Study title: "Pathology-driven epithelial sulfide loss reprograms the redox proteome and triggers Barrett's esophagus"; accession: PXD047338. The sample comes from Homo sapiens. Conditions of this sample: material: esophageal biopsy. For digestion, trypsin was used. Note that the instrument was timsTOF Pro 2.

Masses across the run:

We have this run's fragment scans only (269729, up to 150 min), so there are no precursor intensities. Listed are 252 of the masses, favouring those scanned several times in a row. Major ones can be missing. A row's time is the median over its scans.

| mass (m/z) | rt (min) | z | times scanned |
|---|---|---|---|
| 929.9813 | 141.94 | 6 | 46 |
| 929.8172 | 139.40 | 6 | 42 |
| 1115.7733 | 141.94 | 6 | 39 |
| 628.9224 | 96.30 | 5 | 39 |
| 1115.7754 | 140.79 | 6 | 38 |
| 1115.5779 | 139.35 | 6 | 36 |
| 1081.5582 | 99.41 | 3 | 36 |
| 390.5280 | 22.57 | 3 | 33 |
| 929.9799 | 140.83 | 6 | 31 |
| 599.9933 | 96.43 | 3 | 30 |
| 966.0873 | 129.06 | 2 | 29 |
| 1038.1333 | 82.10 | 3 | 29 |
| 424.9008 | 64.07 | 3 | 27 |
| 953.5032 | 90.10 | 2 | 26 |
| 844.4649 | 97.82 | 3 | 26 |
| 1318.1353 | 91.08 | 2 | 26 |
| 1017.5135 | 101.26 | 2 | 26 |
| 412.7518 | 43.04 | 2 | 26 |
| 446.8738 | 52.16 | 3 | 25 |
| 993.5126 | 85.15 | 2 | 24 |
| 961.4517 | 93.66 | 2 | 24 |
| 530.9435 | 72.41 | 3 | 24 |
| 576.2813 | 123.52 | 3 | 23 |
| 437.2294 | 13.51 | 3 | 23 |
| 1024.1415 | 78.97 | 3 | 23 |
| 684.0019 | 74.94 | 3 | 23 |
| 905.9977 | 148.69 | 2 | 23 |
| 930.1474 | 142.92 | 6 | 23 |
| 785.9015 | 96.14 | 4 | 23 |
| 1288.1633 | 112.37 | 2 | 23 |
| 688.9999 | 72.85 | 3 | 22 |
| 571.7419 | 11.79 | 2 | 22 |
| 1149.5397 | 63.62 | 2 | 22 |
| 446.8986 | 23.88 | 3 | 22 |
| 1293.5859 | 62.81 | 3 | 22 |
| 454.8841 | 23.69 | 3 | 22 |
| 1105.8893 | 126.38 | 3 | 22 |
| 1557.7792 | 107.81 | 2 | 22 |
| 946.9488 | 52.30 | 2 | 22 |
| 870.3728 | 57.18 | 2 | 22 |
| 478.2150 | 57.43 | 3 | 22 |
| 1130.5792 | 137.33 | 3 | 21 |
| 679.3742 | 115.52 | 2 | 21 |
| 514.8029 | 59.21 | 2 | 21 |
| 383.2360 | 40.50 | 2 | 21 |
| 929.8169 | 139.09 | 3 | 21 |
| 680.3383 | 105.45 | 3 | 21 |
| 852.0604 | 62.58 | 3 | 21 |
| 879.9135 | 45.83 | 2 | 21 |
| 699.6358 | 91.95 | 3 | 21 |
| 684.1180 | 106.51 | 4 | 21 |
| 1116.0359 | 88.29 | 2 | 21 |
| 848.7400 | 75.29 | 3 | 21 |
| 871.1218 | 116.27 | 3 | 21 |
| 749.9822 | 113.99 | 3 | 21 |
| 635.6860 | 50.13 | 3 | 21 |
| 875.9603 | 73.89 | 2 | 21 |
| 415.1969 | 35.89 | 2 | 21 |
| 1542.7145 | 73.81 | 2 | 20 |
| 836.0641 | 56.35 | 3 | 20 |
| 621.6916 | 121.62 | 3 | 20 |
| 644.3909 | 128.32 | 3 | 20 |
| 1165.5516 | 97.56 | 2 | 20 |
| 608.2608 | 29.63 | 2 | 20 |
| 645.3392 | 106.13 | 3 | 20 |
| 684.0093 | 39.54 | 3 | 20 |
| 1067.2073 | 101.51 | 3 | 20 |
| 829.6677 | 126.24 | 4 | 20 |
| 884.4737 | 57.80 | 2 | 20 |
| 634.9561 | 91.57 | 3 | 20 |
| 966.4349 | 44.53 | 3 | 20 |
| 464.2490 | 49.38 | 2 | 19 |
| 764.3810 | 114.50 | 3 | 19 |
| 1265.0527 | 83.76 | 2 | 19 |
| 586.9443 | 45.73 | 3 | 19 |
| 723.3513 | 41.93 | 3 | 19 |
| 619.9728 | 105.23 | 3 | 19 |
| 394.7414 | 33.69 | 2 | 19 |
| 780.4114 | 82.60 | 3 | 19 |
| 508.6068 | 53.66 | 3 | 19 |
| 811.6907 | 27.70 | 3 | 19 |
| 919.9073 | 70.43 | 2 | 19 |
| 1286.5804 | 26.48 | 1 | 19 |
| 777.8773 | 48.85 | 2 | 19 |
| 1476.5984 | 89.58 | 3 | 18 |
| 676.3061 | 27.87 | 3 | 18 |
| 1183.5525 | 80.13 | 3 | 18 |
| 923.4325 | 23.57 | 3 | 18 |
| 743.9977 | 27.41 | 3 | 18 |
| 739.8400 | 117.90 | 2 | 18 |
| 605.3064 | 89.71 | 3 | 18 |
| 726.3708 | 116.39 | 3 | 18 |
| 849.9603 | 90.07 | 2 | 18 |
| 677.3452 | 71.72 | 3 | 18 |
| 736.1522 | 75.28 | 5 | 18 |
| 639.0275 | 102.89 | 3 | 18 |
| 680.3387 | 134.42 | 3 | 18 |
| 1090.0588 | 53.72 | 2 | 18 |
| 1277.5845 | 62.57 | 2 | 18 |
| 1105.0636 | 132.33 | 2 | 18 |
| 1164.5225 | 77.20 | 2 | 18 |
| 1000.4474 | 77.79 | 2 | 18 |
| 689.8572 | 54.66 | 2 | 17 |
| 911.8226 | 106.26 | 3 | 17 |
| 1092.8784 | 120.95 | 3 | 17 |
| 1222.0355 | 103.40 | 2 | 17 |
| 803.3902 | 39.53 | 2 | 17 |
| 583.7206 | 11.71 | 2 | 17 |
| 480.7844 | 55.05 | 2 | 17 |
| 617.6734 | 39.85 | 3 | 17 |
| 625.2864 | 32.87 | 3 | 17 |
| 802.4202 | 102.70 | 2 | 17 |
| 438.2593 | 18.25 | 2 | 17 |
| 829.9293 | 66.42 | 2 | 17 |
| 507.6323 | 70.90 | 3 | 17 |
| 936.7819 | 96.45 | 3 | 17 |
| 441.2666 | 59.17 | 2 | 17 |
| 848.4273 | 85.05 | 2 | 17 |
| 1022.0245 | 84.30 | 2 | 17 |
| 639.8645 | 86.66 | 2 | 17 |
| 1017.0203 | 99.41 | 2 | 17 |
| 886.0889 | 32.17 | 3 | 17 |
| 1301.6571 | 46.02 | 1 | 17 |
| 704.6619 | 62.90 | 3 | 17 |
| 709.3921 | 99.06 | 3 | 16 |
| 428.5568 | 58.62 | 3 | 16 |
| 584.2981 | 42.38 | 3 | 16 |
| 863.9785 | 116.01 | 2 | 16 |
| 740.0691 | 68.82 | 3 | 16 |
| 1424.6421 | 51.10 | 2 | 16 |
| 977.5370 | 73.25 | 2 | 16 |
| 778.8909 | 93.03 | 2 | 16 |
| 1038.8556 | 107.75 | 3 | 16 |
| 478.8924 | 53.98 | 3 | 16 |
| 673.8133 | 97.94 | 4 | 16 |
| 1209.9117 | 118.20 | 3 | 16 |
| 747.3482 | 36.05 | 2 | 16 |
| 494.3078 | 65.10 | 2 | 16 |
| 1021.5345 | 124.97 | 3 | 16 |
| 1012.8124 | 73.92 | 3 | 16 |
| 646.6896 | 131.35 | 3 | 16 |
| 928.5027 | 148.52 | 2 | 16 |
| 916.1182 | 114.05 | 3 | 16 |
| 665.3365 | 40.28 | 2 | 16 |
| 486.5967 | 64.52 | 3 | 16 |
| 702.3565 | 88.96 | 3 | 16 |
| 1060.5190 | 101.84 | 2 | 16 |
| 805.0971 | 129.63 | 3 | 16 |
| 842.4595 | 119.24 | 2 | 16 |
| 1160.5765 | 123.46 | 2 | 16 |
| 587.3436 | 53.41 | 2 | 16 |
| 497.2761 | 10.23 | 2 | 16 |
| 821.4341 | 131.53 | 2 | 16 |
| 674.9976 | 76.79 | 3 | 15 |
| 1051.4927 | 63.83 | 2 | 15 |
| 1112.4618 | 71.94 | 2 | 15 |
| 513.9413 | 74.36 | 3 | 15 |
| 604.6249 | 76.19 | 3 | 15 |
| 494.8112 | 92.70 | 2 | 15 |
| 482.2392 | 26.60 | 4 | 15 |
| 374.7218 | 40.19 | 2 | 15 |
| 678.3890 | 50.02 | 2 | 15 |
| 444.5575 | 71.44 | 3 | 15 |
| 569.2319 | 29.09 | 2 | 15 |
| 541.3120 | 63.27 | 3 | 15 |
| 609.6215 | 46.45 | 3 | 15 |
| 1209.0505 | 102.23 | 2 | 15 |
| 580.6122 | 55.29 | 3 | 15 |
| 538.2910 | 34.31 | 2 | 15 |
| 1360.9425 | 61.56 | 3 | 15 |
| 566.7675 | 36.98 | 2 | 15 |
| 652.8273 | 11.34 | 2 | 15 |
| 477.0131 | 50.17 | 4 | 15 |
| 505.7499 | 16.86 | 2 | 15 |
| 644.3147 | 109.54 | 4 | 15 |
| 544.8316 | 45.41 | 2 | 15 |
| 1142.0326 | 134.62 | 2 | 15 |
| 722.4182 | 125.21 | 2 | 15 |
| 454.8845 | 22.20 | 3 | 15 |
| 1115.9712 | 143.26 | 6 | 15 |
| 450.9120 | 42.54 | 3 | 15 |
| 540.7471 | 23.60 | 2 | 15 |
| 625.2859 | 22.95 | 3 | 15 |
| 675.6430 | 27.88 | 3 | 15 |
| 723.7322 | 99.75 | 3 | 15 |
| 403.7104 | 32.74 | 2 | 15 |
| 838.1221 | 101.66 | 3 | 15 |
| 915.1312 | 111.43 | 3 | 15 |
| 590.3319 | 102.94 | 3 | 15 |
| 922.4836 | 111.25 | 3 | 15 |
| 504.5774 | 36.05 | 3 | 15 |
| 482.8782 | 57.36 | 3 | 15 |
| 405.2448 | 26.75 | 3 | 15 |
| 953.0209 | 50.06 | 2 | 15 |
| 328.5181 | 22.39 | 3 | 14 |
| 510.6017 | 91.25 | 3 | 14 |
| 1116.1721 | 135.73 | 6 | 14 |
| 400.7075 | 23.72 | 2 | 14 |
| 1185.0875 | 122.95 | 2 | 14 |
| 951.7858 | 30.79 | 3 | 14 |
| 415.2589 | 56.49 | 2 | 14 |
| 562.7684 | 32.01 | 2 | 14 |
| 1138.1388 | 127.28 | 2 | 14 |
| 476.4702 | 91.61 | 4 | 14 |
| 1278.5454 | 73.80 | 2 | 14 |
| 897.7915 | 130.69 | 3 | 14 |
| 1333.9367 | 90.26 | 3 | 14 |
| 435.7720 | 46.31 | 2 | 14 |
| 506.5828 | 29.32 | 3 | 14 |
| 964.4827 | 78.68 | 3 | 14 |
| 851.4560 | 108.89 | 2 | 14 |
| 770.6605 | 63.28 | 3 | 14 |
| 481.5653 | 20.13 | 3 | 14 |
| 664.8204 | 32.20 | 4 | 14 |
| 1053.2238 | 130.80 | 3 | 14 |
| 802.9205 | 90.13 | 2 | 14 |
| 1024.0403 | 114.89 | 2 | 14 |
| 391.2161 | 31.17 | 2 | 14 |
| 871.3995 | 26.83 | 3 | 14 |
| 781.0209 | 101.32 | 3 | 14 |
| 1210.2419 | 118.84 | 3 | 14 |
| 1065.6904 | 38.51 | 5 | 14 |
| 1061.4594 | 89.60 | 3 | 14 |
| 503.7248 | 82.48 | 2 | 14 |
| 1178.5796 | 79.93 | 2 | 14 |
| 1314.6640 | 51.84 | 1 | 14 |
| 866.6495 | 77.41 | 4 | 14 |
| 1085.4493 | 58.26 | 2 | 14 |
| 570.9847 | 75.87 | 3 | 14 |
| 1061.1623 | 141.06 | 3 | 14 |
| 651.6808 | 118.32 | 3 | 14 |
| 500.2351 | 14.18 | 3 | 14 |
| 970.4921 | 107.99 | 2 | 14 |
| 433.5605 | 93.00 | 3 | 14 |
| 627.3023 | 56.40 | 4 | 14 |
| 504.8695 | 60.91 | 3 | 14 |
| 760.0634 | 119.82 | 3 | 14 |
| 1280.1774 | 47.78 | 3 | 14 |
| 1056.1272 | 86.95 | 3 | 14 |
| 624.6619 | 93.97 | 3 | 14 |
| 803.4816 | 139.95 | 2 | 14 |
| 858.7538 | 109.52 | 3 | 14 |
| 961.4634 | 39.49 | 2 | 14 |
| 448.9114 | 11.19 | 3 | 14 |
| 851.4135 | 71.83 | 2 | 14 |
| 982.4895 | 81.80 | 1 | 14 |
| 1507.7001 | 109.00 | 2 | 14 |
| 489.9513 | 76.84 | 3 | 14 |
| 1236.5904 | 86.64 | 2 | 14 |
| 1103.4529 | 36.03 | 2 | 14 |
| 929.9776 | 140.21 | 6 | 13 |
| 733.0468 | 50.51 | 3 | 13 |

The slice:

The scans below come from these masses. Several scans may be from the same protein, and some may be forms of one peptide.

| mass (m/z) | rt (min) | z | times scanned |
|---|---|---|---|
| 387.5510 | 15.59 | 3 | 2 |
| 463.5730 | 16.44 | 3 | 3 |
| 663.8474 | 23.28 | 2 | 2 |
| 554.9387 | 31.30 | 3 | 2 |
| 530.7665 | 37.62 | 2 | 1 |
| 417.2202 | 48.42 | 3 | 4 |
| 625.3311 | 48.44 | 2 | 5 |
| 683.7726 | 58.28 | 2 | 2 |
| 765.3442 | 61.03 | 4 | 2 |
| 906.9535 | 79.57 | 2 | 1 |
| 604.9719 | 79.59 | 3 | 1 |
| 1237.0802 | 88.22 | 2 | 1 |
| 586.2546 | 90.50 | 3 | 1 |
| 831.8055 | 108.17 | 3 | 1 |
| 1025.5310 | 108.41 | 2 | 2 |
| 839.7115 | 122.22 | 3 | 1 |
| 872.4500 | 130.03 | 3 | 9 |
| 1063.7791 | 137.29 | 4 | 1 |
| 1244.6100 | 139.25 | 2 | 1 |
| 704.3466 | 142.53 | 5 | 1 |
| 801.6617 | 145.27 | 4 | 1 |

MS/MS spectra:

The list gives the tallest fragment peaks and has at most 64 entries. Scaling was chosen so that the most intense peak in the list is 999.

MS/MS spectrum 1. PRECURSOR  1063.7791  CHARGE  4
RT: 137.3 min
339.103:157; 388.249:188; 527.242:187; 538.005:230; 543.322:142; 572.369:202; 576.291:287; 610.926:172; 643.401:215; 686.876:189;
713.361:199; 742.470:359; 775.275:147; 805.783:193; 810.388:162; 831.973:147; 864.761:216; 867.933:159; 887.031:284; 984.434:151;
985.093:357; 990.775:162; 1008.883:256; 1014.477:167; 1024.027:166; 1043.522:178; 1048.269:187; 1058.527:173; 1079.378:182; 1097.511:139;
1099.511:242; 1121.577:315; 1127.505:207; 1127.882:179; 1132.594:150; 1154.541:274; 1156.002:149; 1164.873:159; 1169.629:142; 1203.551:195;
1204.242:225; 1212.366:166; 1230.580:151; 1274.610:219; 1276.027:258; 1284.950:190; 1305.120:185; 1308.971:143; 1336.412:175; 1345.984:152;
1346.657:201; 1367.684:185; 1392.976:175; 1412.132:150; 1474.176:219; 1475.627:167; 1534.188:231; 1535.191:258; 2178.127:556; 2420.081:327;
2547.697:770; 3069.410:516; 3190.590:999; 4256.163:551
Best hit: AIQAYGM(diox)KPHDIFEANDLFENGNMTQVQTTLVALAGLAK
How sure: less likely
Competing matches: AIQAYGMKPHDIFEANDLFENGNM(diox)TQVQTTLVALAGLAK, less likely
Too few site-determining ions to place the modification firmly.
Protein: Calponin-3 (CNN3, Q15417), if the peptide is right
Fragment annotation, taking the likeliest candidate: 388.249 y4, 572.369 y6, 643.401 y7, 742.470 y8, 1097.511 b19^2+, 1534.188 b27^2+, 1099.511 b29^3+, 2420.081 b21-17, 1412.132 b25-17^2+, 1475.627 b26-18^2+

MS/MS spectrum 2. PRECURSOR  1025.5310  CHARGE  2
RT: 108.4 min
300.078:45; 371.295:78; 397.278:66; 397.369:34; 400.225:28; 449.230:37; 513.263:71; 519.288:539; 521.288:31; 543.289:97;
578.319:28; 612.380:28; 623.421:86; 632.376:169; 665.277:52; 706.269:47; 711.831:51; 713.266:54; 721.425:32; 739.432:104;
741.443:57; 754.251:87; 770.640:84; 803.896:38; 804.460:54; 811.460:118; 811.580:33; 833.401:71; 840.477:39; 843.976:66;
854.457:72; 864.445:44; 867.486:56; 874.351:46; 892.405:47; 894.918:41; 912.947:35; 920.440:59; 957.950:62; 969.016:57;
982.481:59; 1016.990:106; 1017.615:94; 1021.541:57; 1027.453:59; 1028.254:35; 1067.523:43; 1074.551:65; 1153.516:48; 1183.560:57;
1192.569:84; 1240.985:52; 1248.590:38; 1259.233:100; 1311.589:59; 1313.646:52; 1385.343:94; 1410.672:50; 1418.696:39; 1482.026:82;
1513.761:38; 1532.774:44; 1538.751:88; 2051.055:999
Best hit: IIGLDQVAGM(diox)SETALPGAFK
How sure: about even
Protein: Myosin-9 (MYH9, P35579), if the peptide is right
Fragment annotation: 519.288 y5, 632.376 y6, 804.460 y8, 1183.560 y11, 1410.672 y14, 1538.751 y15, 397.278 b4, 739.432 b7, 867.486 b9, 1418.696 b14, 721.425 b7-18, 1513.761 b15-18

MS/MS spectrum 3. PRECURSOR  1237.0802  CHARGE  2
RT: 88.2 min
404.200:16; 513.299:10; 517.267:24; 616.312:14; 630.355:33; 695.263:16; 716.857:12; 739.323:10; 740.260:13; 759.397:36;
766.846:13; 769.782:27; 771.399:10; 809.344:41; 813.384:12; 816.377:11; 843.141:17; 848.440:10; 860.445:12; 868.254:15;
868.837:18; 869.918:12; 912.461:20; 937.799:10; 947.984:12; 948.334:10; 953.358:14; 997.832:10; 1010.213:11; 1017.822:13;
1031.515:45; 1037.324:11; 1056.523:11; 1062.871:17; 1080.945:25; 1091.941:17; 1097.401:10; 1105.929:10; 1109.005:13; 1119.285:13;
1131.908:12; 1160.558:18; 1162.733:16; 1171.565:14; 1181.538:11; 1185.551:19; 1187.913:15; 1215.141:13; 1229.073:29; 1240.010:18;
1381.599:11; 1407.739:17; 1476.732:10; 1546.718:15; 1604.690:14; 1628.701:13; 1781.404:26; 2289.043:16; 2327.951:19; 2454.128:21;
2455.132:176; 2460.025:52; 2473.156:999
Best hit: IAQ(deam)LEEELEEEQGNTELINDR
How sure: about even
Competing matches: IAQLEEELEEEQ(deam)GNTELINDR, less likely
Too few site-determining ions to place the modification firmly.
Protein: Myosin-9 (MYH9, P35579), if the peptide is right
Fragment annotation, taking the likeliest candidate: 517.267 y4, 630.355 y5, 759.397 y6, 860.445 y7, 1031.515 y9, 1546.718 y13, 2289.043 y19, 1056.523 b9, 1185.551 b10, 2473.156 parent

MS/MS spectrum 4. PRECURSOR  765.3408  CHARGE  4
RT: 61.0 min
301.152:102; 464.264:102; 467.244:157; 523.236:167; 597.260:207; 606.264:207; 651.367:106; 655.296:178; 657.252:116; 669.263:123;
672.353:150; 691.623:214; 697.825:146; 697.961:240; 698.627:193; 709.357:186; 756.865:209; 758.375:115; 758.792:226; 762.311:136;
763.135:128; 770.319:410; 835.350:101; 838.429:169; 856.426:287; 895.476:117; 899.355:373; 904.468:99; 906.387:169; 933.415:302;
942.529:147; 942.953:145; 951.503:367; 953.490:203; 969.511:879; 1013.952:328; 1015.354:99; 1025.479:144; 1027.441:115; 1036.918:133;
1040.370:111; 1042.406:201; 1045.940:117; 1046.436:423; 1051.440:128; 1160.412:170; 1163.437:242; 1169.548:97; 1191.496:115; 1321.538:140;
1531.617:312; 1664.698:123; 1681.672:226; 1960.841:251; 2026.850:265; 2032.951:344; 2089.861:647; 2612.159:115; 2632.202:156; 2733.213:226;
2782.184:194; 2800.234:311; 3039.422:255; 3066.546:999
Best hit: FLSNGHVTIPGQQDKDM(ox)FQETMEAM(diox)R
How sure: less likely
Competing matches: FLSNGHVTIPGQQDKDM(ox)FQETM(diox)EAMR, less likely; FLSNGHVTIP(ox)GQQDKDMFQETM(diox)EAMR, less likely
Too few site-determining ions to place the modification firmly.
Protein: Myosin-9 (MYH9, P35579), if the peptide is right
Fragment annotation, taking the likeliest candidate: 669.263 y5, 770.319 y6, 899.355 y7, 1321.538 y10, 2089.861 y17, 933.415 y24^3+, 856.426 b8, 969.511 b9, 942.953 b17^2+, 1036.918 y17-17^2+, 838.429 b8-18, 951.503 b9-18, 2632.202 b23-18

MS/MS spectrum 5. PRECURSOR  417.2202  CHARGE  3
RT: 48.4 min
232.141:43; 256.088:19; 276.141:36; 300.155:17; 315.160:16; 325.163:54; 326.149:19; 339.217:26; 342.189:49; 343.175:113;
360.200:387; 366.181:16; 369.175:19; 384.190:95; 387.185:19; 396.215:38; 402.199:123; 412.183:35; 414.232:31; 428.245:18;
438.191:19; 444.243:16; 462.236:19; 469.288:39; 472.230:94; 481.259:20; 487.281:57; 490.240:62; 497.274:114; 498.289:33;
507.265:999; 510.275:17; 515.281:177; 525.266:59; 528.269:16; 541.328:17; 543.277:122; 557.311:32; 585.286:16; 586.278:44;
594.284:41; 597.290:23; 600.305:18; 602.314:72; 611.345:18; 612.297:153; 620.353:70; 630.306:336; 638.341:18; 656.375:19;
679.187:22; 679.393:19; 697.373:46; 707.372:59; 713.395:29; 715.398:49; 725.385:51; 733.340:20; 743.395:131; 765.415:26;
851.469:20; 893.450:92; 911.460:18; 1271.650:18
Best hit: DIKGESLFQGR
How sure: almost certain
Protein: Tumor-associated calcium signal transducer 2 (TACSTD2, P09758)
Fragment annotation: 232.141 y2, 360.200 y3, 507.265 y4, 620.353 y5, 893.450 y8, 414.232 b4, 543.277 b5, 630.306 b6, 743.395 b7, 342.189 y3-18, 343.175 y3-17, 490.240 y4-17, 525.266 b5-18, 612.297 b6-18, 725.385 b7-18, 515.281 a5, 602.314 a6, 715.398 a7, 387.185 int GESL, 402.199 int KGES

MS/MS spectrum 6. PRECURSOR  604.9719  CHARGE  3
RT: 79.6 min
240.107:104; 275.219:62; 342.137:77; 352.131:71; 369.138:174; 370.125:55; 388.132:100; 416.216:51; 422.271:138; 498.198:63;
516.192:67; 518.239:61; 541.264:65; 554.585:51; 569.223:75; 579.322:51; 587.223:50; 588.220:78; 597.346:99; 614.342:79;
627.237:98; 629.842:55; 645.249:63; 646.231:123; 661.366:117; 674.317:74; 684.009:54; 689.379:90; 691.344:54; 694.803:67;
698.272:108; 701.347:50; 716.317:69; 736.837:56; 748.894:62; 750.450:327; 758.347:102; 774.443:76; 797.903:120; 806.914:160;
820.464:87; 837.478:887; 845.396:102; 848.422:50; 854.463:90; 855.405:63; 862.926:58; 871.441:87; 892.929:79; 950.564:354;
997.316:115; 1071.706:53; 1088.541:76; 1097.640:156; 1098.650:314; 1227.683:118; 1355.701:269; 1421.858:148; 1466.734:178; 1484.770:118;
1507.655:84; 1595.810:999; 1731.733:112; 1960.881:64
Best hit: AEQEEEFISNTLFKK
How sure: almost certain
Protein: Coiled-coil domain-containing protein 6 (CCDC6, Q16204)
Fragment annotation: 422.271 y3, 750.450 y6, 837.478 y7, 950.564 y8, 1097.640 y9, 1355.701 y11, 1484.770 y12, 806.914 y13^2+, 871.441 y14^2+, 587.223 b5, 820.464 y7-17, 1466.734 y12-18, 1595.810 y13-17, 797.903 y13-18^2+, 862.926 y14-17^2+, 569.223 b5-18, 698.272 b6-18, 370.125 int EEE-18, 388.132 int EEE, 416.216 int ISNT, 516.192 int EQEE

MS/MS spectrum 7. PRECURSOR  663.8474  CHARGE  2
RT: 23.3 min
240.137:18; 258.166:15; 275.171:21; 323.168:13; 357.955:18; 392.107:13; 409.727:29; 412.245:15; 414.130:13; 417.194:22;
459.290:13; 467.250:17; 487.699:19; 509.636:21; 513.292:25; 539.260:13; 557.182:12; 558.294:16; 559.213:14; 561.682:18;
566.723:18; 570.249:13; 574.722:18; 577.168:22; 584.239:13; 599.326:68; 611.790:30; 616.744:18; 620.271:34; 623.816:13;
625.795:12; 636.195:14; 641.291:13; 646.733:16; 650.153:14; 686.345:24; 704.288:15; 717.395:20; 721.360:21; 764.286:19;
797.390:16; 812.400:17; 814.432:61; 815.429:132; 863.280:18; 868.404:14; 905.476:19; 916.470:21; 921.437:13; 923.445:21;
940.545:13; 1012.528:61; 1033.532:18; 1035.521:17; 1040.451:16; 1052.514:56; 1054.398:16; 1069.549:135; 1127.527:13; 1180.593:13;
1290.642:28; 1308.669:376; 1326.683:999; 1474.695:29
Best hit: EKGPTPEEAIQK
How sure: almost certain
Protein: Charged multivesicular body protein 4a (CHMP4A, Q9BY43)
Fragment annotation: 275.171 y2, 459.290 y4, 814.432 y7, 1012.528 y9, 1069.549 y10, 599.326 y11^2+, 868.404 b8, 1052.514 b10, 1180.593 b11, 240.137 b2-18, 921.437 b9-18, 1326.683 parent

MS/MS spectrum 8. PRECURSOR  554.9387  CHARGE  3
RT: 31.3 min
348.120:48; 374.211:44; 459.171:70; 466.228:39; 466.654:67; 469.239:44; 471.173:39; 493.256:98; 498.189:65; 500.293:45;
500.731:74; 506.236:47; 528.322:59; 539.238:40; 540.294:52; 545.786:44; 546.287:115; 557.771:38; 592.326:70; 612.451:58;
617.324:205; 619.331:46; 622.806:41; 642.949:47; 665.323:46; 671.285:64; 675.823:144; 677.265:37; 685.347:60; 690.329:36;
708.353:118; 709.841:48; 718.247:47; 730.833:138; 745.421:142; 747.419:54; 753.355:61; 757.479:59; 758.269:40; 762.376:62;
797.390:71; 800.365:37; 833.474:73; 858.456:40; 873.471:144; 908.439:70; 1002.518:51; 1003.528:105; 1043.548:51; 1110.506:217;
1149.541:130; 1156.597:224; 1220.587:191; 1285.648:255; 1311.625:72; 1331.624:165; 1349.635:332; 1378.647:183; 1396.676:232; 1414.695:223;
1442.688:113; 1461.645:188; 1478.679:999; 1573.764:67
Best hit: ALEEAM(ox)EQKAELER
How sure: almost certain
Protein: Myosin-9 (MYH9, P35579)
Fragment annotation: 546.287 y4, 617.324 y5, 745.421 y6, 873.471 y7, 1002.518 y8, 1149.541 y9, 1220.587 y10, 1349.635 y11, 1478.679 y12, 493.256 y8-17^2+, 1156.597 y10-64, 1331.624 y11-18, 1461.645 y12-17, 730.833 y12-18^2+, 1573.764 y13-18, 348.120 int EAM(ox)

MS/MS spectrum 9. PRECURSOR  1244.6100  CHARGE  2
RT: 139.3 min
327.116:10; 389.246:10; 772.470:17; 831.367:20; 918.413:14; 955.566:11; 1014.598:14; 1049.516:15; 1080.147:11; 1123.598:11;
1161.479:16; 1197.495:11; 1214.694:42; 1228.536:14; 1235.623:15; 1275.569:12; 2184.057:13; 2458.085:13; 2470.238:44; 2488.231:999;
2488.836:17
Best hit: LEGDSTDLSDQIAELQ(deam)AQIAELK
How sure: about even
Competing matches: LEGDSTDLSDQ(deam)IAELQAQIAELK, less likely
Too few site-determining ions to place the modification firmly.
Protein: Myosin-9 (MYH9, P35579), if the peptide is right
Fragment annotation, taking the likeliest candidate: 389.246 y3, 772.470 y7, 1014.598 y9, 1214.694 y11, 831.367 b8, 918.413 b9, 1161.479 b11, 1235.623 parent-18^2+

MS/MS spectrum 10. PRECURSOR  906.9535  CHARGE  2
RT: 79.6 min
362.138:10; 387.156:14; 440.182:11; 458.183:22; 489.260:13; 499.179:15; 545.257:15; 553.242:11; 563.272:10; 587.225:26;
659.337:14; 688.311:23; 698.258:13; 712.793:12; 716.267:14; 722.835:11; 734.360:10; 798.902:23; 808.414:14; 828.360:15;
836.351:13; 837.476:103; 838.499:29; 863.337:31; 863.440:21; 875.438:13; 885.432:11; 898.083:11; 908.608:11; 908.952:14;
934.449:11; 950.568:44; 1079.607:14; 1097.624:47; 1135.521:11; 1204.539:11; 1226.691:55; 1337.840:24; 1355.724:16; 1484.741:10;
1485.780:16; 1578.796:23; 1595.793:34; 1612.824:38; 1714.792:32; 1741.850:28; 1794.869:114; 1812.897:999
Same neutral mass as scan 6, in a different charge state and at about the same time. The peaks in common include that scan's b5, y7, y8, y9, y11 and y12.
Best hit: AEQEEEFISNTLFKK
How sure: almost certain
Protein: Coiled-coil domain-containing protein 6 (CCDC6, Q16204)
Fragment annotation: 837.476 y7, 950.568 y8, 1097.624 y9, 1355.724 y11, 1484.741 y12, 1612.824 y13, 1741.850 y14, 458.183 b4, 587.225 b5, 716.267 b6, 863.337 b7, 1079.607 y9-18, 734.360 y12-17^2+, 1595.793 y13-17, 440.182 b4-18, 698.258 b6-18, 1812.897 parent

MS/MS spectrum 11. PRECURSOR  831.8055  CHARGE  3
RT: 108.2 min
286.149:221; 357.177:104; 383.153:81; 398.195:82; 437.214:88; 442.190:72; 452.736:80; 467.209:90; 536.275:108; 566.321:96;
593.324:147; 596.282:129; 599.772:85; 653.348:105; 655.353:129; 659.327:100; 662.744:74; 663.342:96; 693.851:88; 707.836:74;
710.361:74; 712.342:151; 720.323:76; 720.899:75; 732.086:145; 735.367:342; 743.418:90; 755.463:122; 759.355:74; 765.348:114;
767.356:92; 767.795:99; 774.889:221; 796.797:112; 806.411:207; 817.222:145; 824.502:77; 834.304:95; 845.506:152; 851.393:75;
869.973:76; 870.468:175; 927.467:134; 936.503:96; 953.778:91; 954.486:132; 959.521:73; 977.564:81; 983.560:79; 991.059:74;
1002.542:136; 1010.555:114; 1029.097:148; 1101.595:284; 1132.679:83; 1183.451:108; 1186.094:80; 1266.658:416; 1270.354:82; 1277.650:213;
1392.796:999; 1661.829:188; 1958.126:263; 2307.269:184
Best hit: DAIHVGAAAPVVPQALIDQLKPGGR
How sure: highly likely
Protein: Protein-L-isoaspartate(D-aspartate) O-methyltransferase (PCMT1, P22061)
Fragment annotation: 755.463 y7, 870.468 y8, 983.560 y9, 1392.796 y13, 1958.126 y20, 1029.097 y21^2+, 732.086 y22^3+, 437.214 b4, 536.275 b5, 735.367 b8, 806.411 b9, 1002.542 b11, 1101.595 b12, 869.973 b18^2+, 655.353 b14-17^2+, 357.177 int IDQ

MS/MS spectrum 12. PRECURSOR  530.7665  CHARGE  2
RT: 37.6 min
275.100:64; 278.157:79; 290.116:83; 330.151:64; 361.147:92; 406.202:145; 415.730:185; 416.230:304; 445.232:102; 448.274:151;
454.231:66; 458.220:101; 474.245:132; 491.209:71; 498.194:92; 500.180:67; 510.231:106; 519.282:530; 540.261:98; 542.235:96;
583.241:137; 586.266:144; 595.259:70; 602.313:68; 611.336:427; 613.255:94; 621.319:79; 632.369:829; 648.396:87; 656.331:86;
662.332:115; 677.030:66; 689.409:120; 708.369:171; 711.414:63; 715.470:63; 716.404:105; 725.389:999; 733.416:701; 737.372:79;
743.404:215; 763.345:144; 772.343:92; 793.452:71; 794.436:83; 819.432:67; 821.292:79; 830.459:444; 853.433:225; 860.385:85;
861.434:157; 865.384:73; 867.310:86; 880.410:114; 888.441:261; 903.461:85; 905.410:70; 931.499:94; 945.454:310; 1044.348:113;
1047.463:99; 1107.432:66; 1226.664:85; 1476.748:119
Best hit: DDPTLLSSGR
How sure: almost certain
Protein: Protein-L-isoaspartate(D-aspartate) O-methyltransferase (PCMT1, P22061)
Fragment annotation: 406.202 y4, 519.282 y5, 632.369 y6, 733.416 y7, 830.459 y8, 415.730 y8^2+, 542.235 b5, 716.404 y7-17

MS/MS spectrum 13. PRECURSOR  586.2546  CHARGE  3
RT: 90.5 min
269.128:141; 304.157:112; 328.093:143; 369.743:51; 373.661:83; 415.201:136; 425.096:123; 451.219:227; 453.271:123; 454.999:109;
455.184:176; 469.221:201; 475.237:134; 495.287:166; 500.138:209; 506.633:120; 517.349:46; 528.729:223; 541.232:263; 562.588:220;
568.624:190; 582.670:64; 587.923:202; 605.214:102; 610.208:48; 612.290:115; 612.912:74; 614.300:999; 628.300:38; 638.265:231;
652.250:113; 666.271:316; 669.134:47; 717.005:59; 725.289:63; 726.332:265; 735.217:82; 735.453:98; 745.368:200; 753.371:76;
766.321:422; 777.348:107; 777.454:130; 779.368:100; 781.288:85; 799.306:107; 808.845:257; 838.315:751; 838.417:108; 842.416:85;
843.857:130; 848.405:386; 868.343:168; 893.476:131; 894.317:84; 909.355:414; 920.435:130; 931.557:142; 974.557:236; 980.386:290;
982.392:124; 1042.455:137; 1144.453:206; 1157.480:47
Best hit: AAGDVDIGDAAYYFER with an aluminium ion in place of three protons (+23.958 Da); the site is not settled
How sure: about even
Protein: Tumor-associated calcium signal transducer 2 (TACSTD2, P09758), if the peptide is right
Fragment annotation: 304.157 y2, 614.300 y4, 777.348 y5, 848.405 y6, 666.271 b7, 838.315 b9, 909.355 b10, 980.386 b11, 451.219 y7-18^2+

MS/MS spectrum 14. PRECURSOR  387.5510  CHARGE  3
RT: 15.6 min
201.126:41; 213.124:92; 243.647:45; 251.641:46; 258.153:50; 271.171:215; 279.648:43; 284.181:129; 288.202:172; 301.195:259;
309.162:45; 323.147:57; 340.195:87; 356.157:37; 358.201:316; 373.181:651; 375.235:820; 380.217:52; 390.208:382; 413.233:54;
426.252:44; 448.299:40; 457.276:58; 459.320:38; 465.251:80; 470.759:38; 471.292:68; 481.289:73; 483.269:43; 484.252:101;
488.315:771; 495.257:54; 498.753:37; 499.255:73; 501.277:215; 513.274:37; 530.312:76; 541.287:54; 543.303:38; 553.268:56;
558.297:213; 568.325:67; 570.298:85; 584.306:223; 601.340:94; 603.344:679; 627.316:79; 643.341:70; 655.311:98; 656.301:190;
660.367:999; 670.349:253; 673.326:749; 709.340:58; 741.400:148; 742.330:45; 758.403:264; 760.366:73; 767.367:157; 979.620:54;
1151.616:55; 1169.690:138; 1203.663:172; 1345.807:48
Best hit: RTDKGDLSLR
How sure: almost certain
Protein: Tumor-associated calcium signal transducer 2 (TACSTD2, P09758)
Fragment annotation: 288.202 y2, 375.235 y3, 488.315 y4, 603.344 y5, 660.367 y6, 258.153 b2, 373.181 b3, 501.277 b4, 558.297 b5, 279.648 b5^2+, 673.326 b6, 471.292 y4-17, 643.341 y6-17, 356.157 b3-17, 483.269 b4-18, 484.252 b4-17, 655.311 b6-18, 656.301 b6-17

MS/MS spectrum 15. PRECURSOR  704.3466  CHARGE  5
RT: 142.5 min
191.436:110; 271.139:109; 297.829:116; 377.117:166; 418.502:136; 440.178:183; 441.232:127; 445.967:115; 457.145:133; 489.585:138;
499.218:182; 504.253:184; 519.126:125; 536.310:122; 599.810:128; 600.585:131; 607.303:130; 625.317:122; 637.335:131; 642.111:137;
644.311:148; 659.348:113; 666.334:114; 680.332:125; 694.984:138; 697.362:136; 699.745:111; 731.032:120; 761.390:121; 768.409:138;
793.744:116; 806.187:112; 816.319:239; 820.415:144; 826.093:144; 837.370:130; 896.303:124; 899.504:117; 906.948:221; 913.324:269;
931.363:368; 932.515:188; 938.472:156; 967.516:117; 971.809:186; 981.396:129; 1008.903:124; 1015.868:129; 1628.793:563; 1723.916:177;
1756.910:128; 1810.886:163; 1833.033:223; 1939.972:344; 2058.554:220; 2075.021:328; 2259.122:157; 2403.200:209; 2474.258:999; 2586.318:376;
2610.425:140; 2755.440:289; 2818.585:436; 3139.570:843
Best hit: none found

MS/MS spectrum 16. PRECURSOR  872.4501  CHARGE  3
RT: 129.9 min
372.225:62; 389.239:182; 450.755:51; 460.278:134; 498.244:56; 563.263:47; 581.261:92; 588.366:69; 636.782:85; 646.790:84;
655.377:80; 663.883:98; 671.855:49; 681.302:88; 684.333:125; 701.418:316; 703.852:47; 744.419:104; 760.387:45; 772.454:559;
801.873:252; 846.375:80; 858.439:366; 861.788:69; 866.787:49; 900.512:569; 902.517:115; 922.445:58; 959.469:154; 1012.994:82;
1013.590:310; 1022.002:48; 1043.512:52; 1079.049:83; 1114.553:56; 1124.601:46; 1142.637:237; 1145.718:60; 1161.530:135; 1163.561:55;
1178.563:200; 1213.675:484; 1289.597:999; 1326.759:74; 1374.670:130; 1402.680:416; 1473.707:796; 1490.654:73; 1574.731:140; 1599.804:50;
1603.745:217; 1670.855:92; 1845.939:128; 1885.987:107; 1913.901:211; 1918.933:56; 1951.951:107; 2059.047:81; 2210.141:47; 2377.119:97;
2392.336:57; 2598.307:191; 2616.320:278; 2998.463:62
Best hit: KLEGDSTDLSDQIAELQAQIAELK
How sure: almost certain
Protein: Myosin-9 (MYH9, P35579)
Fragment annotation: 389.239 y3, 460.278 y4, 701.418 y6, 772.454 y7, 900.512 y8, 450.755 y8^2+, 1013.590 y9, 1142.637 y10, 1213.675 y11, 1326.759 y12, 663.883 y12^2+, 846.375 b8, 959.469 b9, 1161.530 b11, 581.261 b11^2+, 1289.597 b12, 1402.680 b13, 1473.707 b14, 801.873 b15^2+, 922.445 b17^2+, 1022.002 b19^2+, 1178.563 b22^2+, 655.377 y12-17^2+, 1114.553 y21-17^2+, 636.782 b12-17^2+, 1012.994 b19-18^2+, 1374.670 a13, 866.787 parent-17^3+

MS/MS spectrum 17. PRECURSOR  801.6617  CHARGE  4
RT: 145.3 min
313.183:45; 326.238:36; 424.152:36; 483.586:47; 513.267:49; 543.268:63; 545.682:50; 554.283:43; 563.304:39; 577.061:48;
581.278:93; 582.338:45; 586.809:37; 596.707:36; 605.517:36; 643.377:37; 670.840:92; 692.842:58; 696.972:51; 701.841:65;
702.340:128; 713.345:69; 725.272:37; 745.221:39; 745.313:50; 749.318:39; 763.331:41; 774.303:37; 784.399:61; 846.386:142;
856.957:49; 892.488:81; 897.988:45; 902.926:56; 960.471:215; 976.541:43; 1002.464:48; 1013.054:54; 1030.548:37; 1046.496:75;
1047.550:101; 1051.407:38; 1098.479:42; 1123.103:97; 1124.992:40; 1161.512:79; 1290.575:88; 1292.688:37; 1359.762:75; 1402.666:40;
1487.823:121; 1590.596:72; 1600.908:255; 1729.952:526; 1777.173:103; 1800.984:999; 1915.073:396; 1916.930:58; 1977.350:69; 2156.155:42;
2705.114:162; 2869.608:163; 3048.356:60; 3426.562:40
Best hit: KLEGDSTDLSDQ(deam)IAELQAQIAELKM(ox)QLAK
How sure: about even
Competing matches: KLEGDSTDLSDQIAELQAQIAELKM(ox)QLAK via the M+1 peak, less likely
The extra dalton could be deamidation or an isotope peak.
Protein: Myosin-9 (MYH9, P35579)
Fragment annotation, taking the likeliest candidate: 976.541 y8, 1359.762 y12, 1487.823 y13, 1600.908 y14, 1729.952 y15, 1800.984 y16, 1123.103 y20^2+, 543.268 b5, 846.386 b8, 1046.496 b10, 1161.512 b11, 581.278 b11^2+, 1290.575 b12, 702.340 b13^2+, 1030.548 y9-17, 856.957 y15-17^2+, 892.488 y16-17^2+, 1013.054 y18-18^2+, 713.345 b7-18

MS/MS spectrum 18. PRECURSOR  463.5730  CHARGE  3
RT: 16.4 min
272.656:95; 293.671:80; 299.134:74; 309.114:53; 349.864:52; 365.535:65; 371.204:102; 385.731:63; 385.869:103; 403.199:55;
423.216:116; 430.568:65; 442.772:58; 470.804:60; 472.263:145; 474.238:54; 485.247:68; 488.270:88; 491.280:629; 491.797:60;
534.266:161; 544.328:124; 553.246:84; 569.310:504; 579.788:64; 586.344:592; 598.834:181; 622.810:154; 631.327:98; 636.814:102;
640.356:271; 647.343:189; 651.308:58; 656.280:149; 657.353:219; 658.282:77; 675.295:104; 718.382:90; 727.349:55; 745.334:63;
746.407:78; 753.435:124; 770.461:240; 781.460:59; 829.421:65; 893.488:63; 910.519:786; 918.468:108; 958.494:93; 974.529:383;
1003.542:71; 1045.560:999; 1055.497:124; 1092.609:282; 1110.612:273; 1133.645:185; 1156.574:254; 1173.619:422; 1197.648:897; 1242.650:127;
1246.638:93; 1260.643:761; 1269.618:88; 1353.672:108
Best hit: GASQAGM(ox)LAPGTRR
How sure: highly likely
Protein: Calponin-3 (CNN3, Q15417)
Fragment annotation: 586.344 y5, 293.671 y5^2+, 770.461 y7, 385.731 y7^2+, 974.529 y9, 1045.560 y10, 1173.619 y11, 1260.643 y12, 472.263 y4-17, 569.310 y5-17, 640.356 y6-17, 753.435 y7-17, 910.519 y9-64, 1156.574 y11-17, 1242.650 y12-18, 657.353 y13-18^2+

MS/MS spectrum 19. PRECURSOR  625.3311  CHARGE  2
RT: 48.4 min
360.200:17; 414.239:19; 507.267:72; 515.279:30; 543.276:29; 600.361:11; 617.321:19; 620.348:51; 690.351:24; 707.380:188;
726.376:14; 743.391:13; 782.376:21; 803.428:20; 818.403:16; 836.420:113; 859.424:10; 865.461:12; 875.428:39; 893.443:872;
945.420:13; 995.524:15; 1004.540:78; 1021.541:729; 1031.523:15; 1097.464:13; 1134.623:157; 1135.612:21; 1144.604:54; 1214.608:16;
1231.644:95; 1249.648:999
Same neutral mass as scan 5, at another charge and at about the same time. Shared peaks include that scan's b4, b5, b7, y3, y4, y5 and y8.
Best hit: DIKGESLFQGR
How sure: almost certain
Protein: Tumor-associated calcium signal transducer 2 (TACSTD2, P09758)
Fragment annotation: 360.200 y3, 507.267 y4, 620.348 y5, 707.380 y6, 836.420 y7, 893.443 y8, 1021.541 y9, 1134.623 y10, 414.239 b4, 543.276 b5, 743.391 b7, 690.351 y6-17, 818.403 y7-18, 875.428 y8-18, 515.279 a5, 1249.648 parent

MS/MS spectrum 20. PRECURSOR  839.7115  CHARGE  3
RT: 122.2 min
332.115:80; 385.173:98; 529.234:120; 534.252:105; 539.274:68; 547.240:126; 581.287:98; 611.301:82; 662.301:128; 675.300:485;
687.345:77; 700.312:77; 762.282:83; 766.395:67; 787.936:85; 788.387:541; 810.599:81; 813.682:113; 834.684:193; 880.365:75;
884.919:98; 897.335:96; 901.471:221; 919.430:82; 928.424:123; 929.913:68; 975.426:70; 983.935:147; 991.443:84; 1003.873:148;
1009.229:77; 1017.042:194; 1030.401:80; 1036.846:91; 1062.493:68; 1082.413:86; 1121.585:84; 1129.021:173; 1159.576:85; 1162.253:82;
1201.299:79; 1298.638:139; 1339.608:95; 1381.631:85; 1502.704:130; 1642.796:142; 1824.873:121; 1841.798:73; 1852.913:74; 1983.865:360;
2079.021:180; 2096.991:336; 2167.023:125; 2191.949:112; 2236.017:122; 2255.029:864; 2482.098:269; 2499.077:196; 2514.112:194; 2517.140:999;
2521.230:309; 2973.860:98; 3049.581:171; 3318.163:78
Best hit: DFSALESQLQDTQELLQEENR and an aluminium ion in place of three protons (+23.958 Da), position not fixed by the fragments
How sure: about even
Protein: Myosin-9 (MYH9, P35579), if the peptide is right
Fragment annotation: 547.240 y4, 675.300 y5, 788.387 y6, 901.471 y7, 1502.704 y12, 1983.865 y16, 2096.991 y17, 2255.029 y19, 534.252 b5, 529.234 y4-18, 983.935 y16-17^2+

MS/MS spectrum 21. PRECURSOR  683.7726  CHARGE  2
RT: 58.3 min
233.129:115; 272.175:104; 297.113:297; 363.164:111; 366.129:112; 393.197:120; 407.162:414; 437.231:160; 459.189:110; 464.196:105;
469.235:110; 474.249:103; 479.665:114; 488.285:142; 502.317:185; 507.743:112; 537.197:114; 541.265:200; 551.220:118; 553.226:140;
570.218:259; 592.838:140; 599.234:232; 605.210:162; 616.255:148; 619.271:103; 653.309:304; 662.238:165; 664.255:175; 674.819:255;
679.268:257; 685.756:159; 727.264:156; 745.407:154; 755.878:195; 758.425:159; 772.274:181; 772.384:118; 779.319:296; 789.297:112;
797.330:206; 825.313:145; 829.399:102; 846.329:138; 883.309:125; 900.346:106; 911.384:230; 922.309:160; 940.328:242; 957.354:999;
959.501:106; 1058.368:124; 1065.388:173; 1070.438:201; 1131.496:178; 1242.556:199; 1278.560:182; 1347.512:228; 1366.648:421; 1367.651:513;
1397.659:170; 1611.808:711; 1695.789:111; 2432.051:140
Best hit: DYQYSDQGIDY
How sure: almost certain
Protein: Calponin-3 (CNN3, Q15417)
Fragment annotation: 297.113 y2, 797.330 y7, 407.162 b3, 570.218 b4, 772.274 b6, 900.346 b7, 957.354 b8, 1070.438 b9, 779.319 y7-18, 883.309 b7-17, 940.328 b8-17, 366.129 int YSD

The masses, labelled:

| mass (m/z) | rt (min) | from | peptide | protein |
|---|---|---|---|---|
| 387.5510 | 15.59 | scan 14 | RTDKGDLSLR | TACSTD2 |
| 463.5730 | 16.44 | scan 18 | GASQAGM(ox)LAPGTRR | CNN3 |
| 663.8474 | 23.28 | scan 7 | EKGPTPEEAIQK | CHMP4A |
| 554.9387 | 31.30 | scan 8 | ALEEAM(ox)EQKAELER | MYH9 |
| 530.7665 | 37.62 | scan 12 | DDPTLLSSGR | PCMT1 |
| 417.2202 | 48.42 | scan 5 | DIKGESLFQGR | TACSTD2 |
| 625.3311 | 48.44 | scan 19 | DIKGESLFQGR | TACSTD2 |
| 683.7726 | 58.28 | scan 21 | DYQYSDQGIDY | CNN3 |
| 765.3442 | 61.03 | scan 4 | FLSNGHVTIPGQQDKDM(ox)FQETMEAM(diox)R (only a guess) | MYH9, if the peptide is right |
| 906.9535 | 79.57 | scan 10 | AEQEEEFISNTLFKK | CCDC6 |
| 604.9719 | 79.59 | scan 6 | AEQEEEFISNTLFKK | CCDC6 |
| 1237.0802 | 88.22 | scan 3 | IAQ(deam)LEEELEEEQGNTELINDR (uncertain) | MYH9, if the peptide is right |
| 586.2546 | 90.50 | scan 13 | AAGDVDIGDAAYYFER with an aluminium ion in place of three protons (+23.958 Da); the site is not settled (only a guess) | TACSTD2, if the peptide is right |
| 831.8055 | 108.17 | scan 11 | DAIHVGAAAPVVPQALIDQLKPGGR | PCMT1 |
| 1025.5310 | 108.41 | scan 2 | IIGLDQVAGM(diox)SETALPGAFK (only a guess) | MYH9, if the peptide is right |
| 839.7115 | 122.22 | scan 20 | DFSALESQLQDTQELLQEENR with an aluminium ion in place of three protons (+23.958 Da) (unlocalised) (only a guess) | MYH9, if the peptide is right |
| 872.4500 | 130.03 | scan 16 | KLEGDSTDLSDQIAELQAQIAELK | MYH9 |
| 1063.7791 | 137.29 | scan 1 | AIQAYGM(diox)KPHDIFEANDLFENGNMTQVQTTLVALAGLAK (only a guess) | CNN3, if the peptide is right |
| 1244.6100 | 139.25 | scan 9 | LEGDSTDLSDQIAELQ(deam)AQIAELK (only a guess) | MYH9, if the peptide is right |
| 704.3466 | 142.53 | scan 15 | unknown | - |
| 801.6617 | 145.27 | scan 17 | KLEGDSTDLSDQ(deam)IAELQAQIAELKM(ox)QLAK (uncertain) | MYH9 |

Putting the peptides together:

- Scans 5, 14 and 19: 2 peptides of Tumor-associated calcium signal transducer 2 (TACSTD2, P09758). These scans cover residues 135-144 and 229-239 of its 323 residues. Scan 13 may belong here too.
- Scans 8, 16 and 17: 3 peptides of Myosin-9 (MYH9, P35579). These scans cover residues 1052-1080 and 1484-1497 of its 1960 residues. Scans 2, 3, 4, 9 and 20 may belong here too.
- Scans 11 and 12: 2 peptides of Protein-L-isoaspartate(D-aspartate) O-methyltransferase (PCMT1, P22061). These scans cover residues 126-135 and 154-178 of its 227 residues.
- Scans 18 and 21: 2 peptides of Calponin-3 (CNN3, Q15417). These scans cover residues 213-226 and 319-329 of its 329 residues. Scan 1 may belong here too.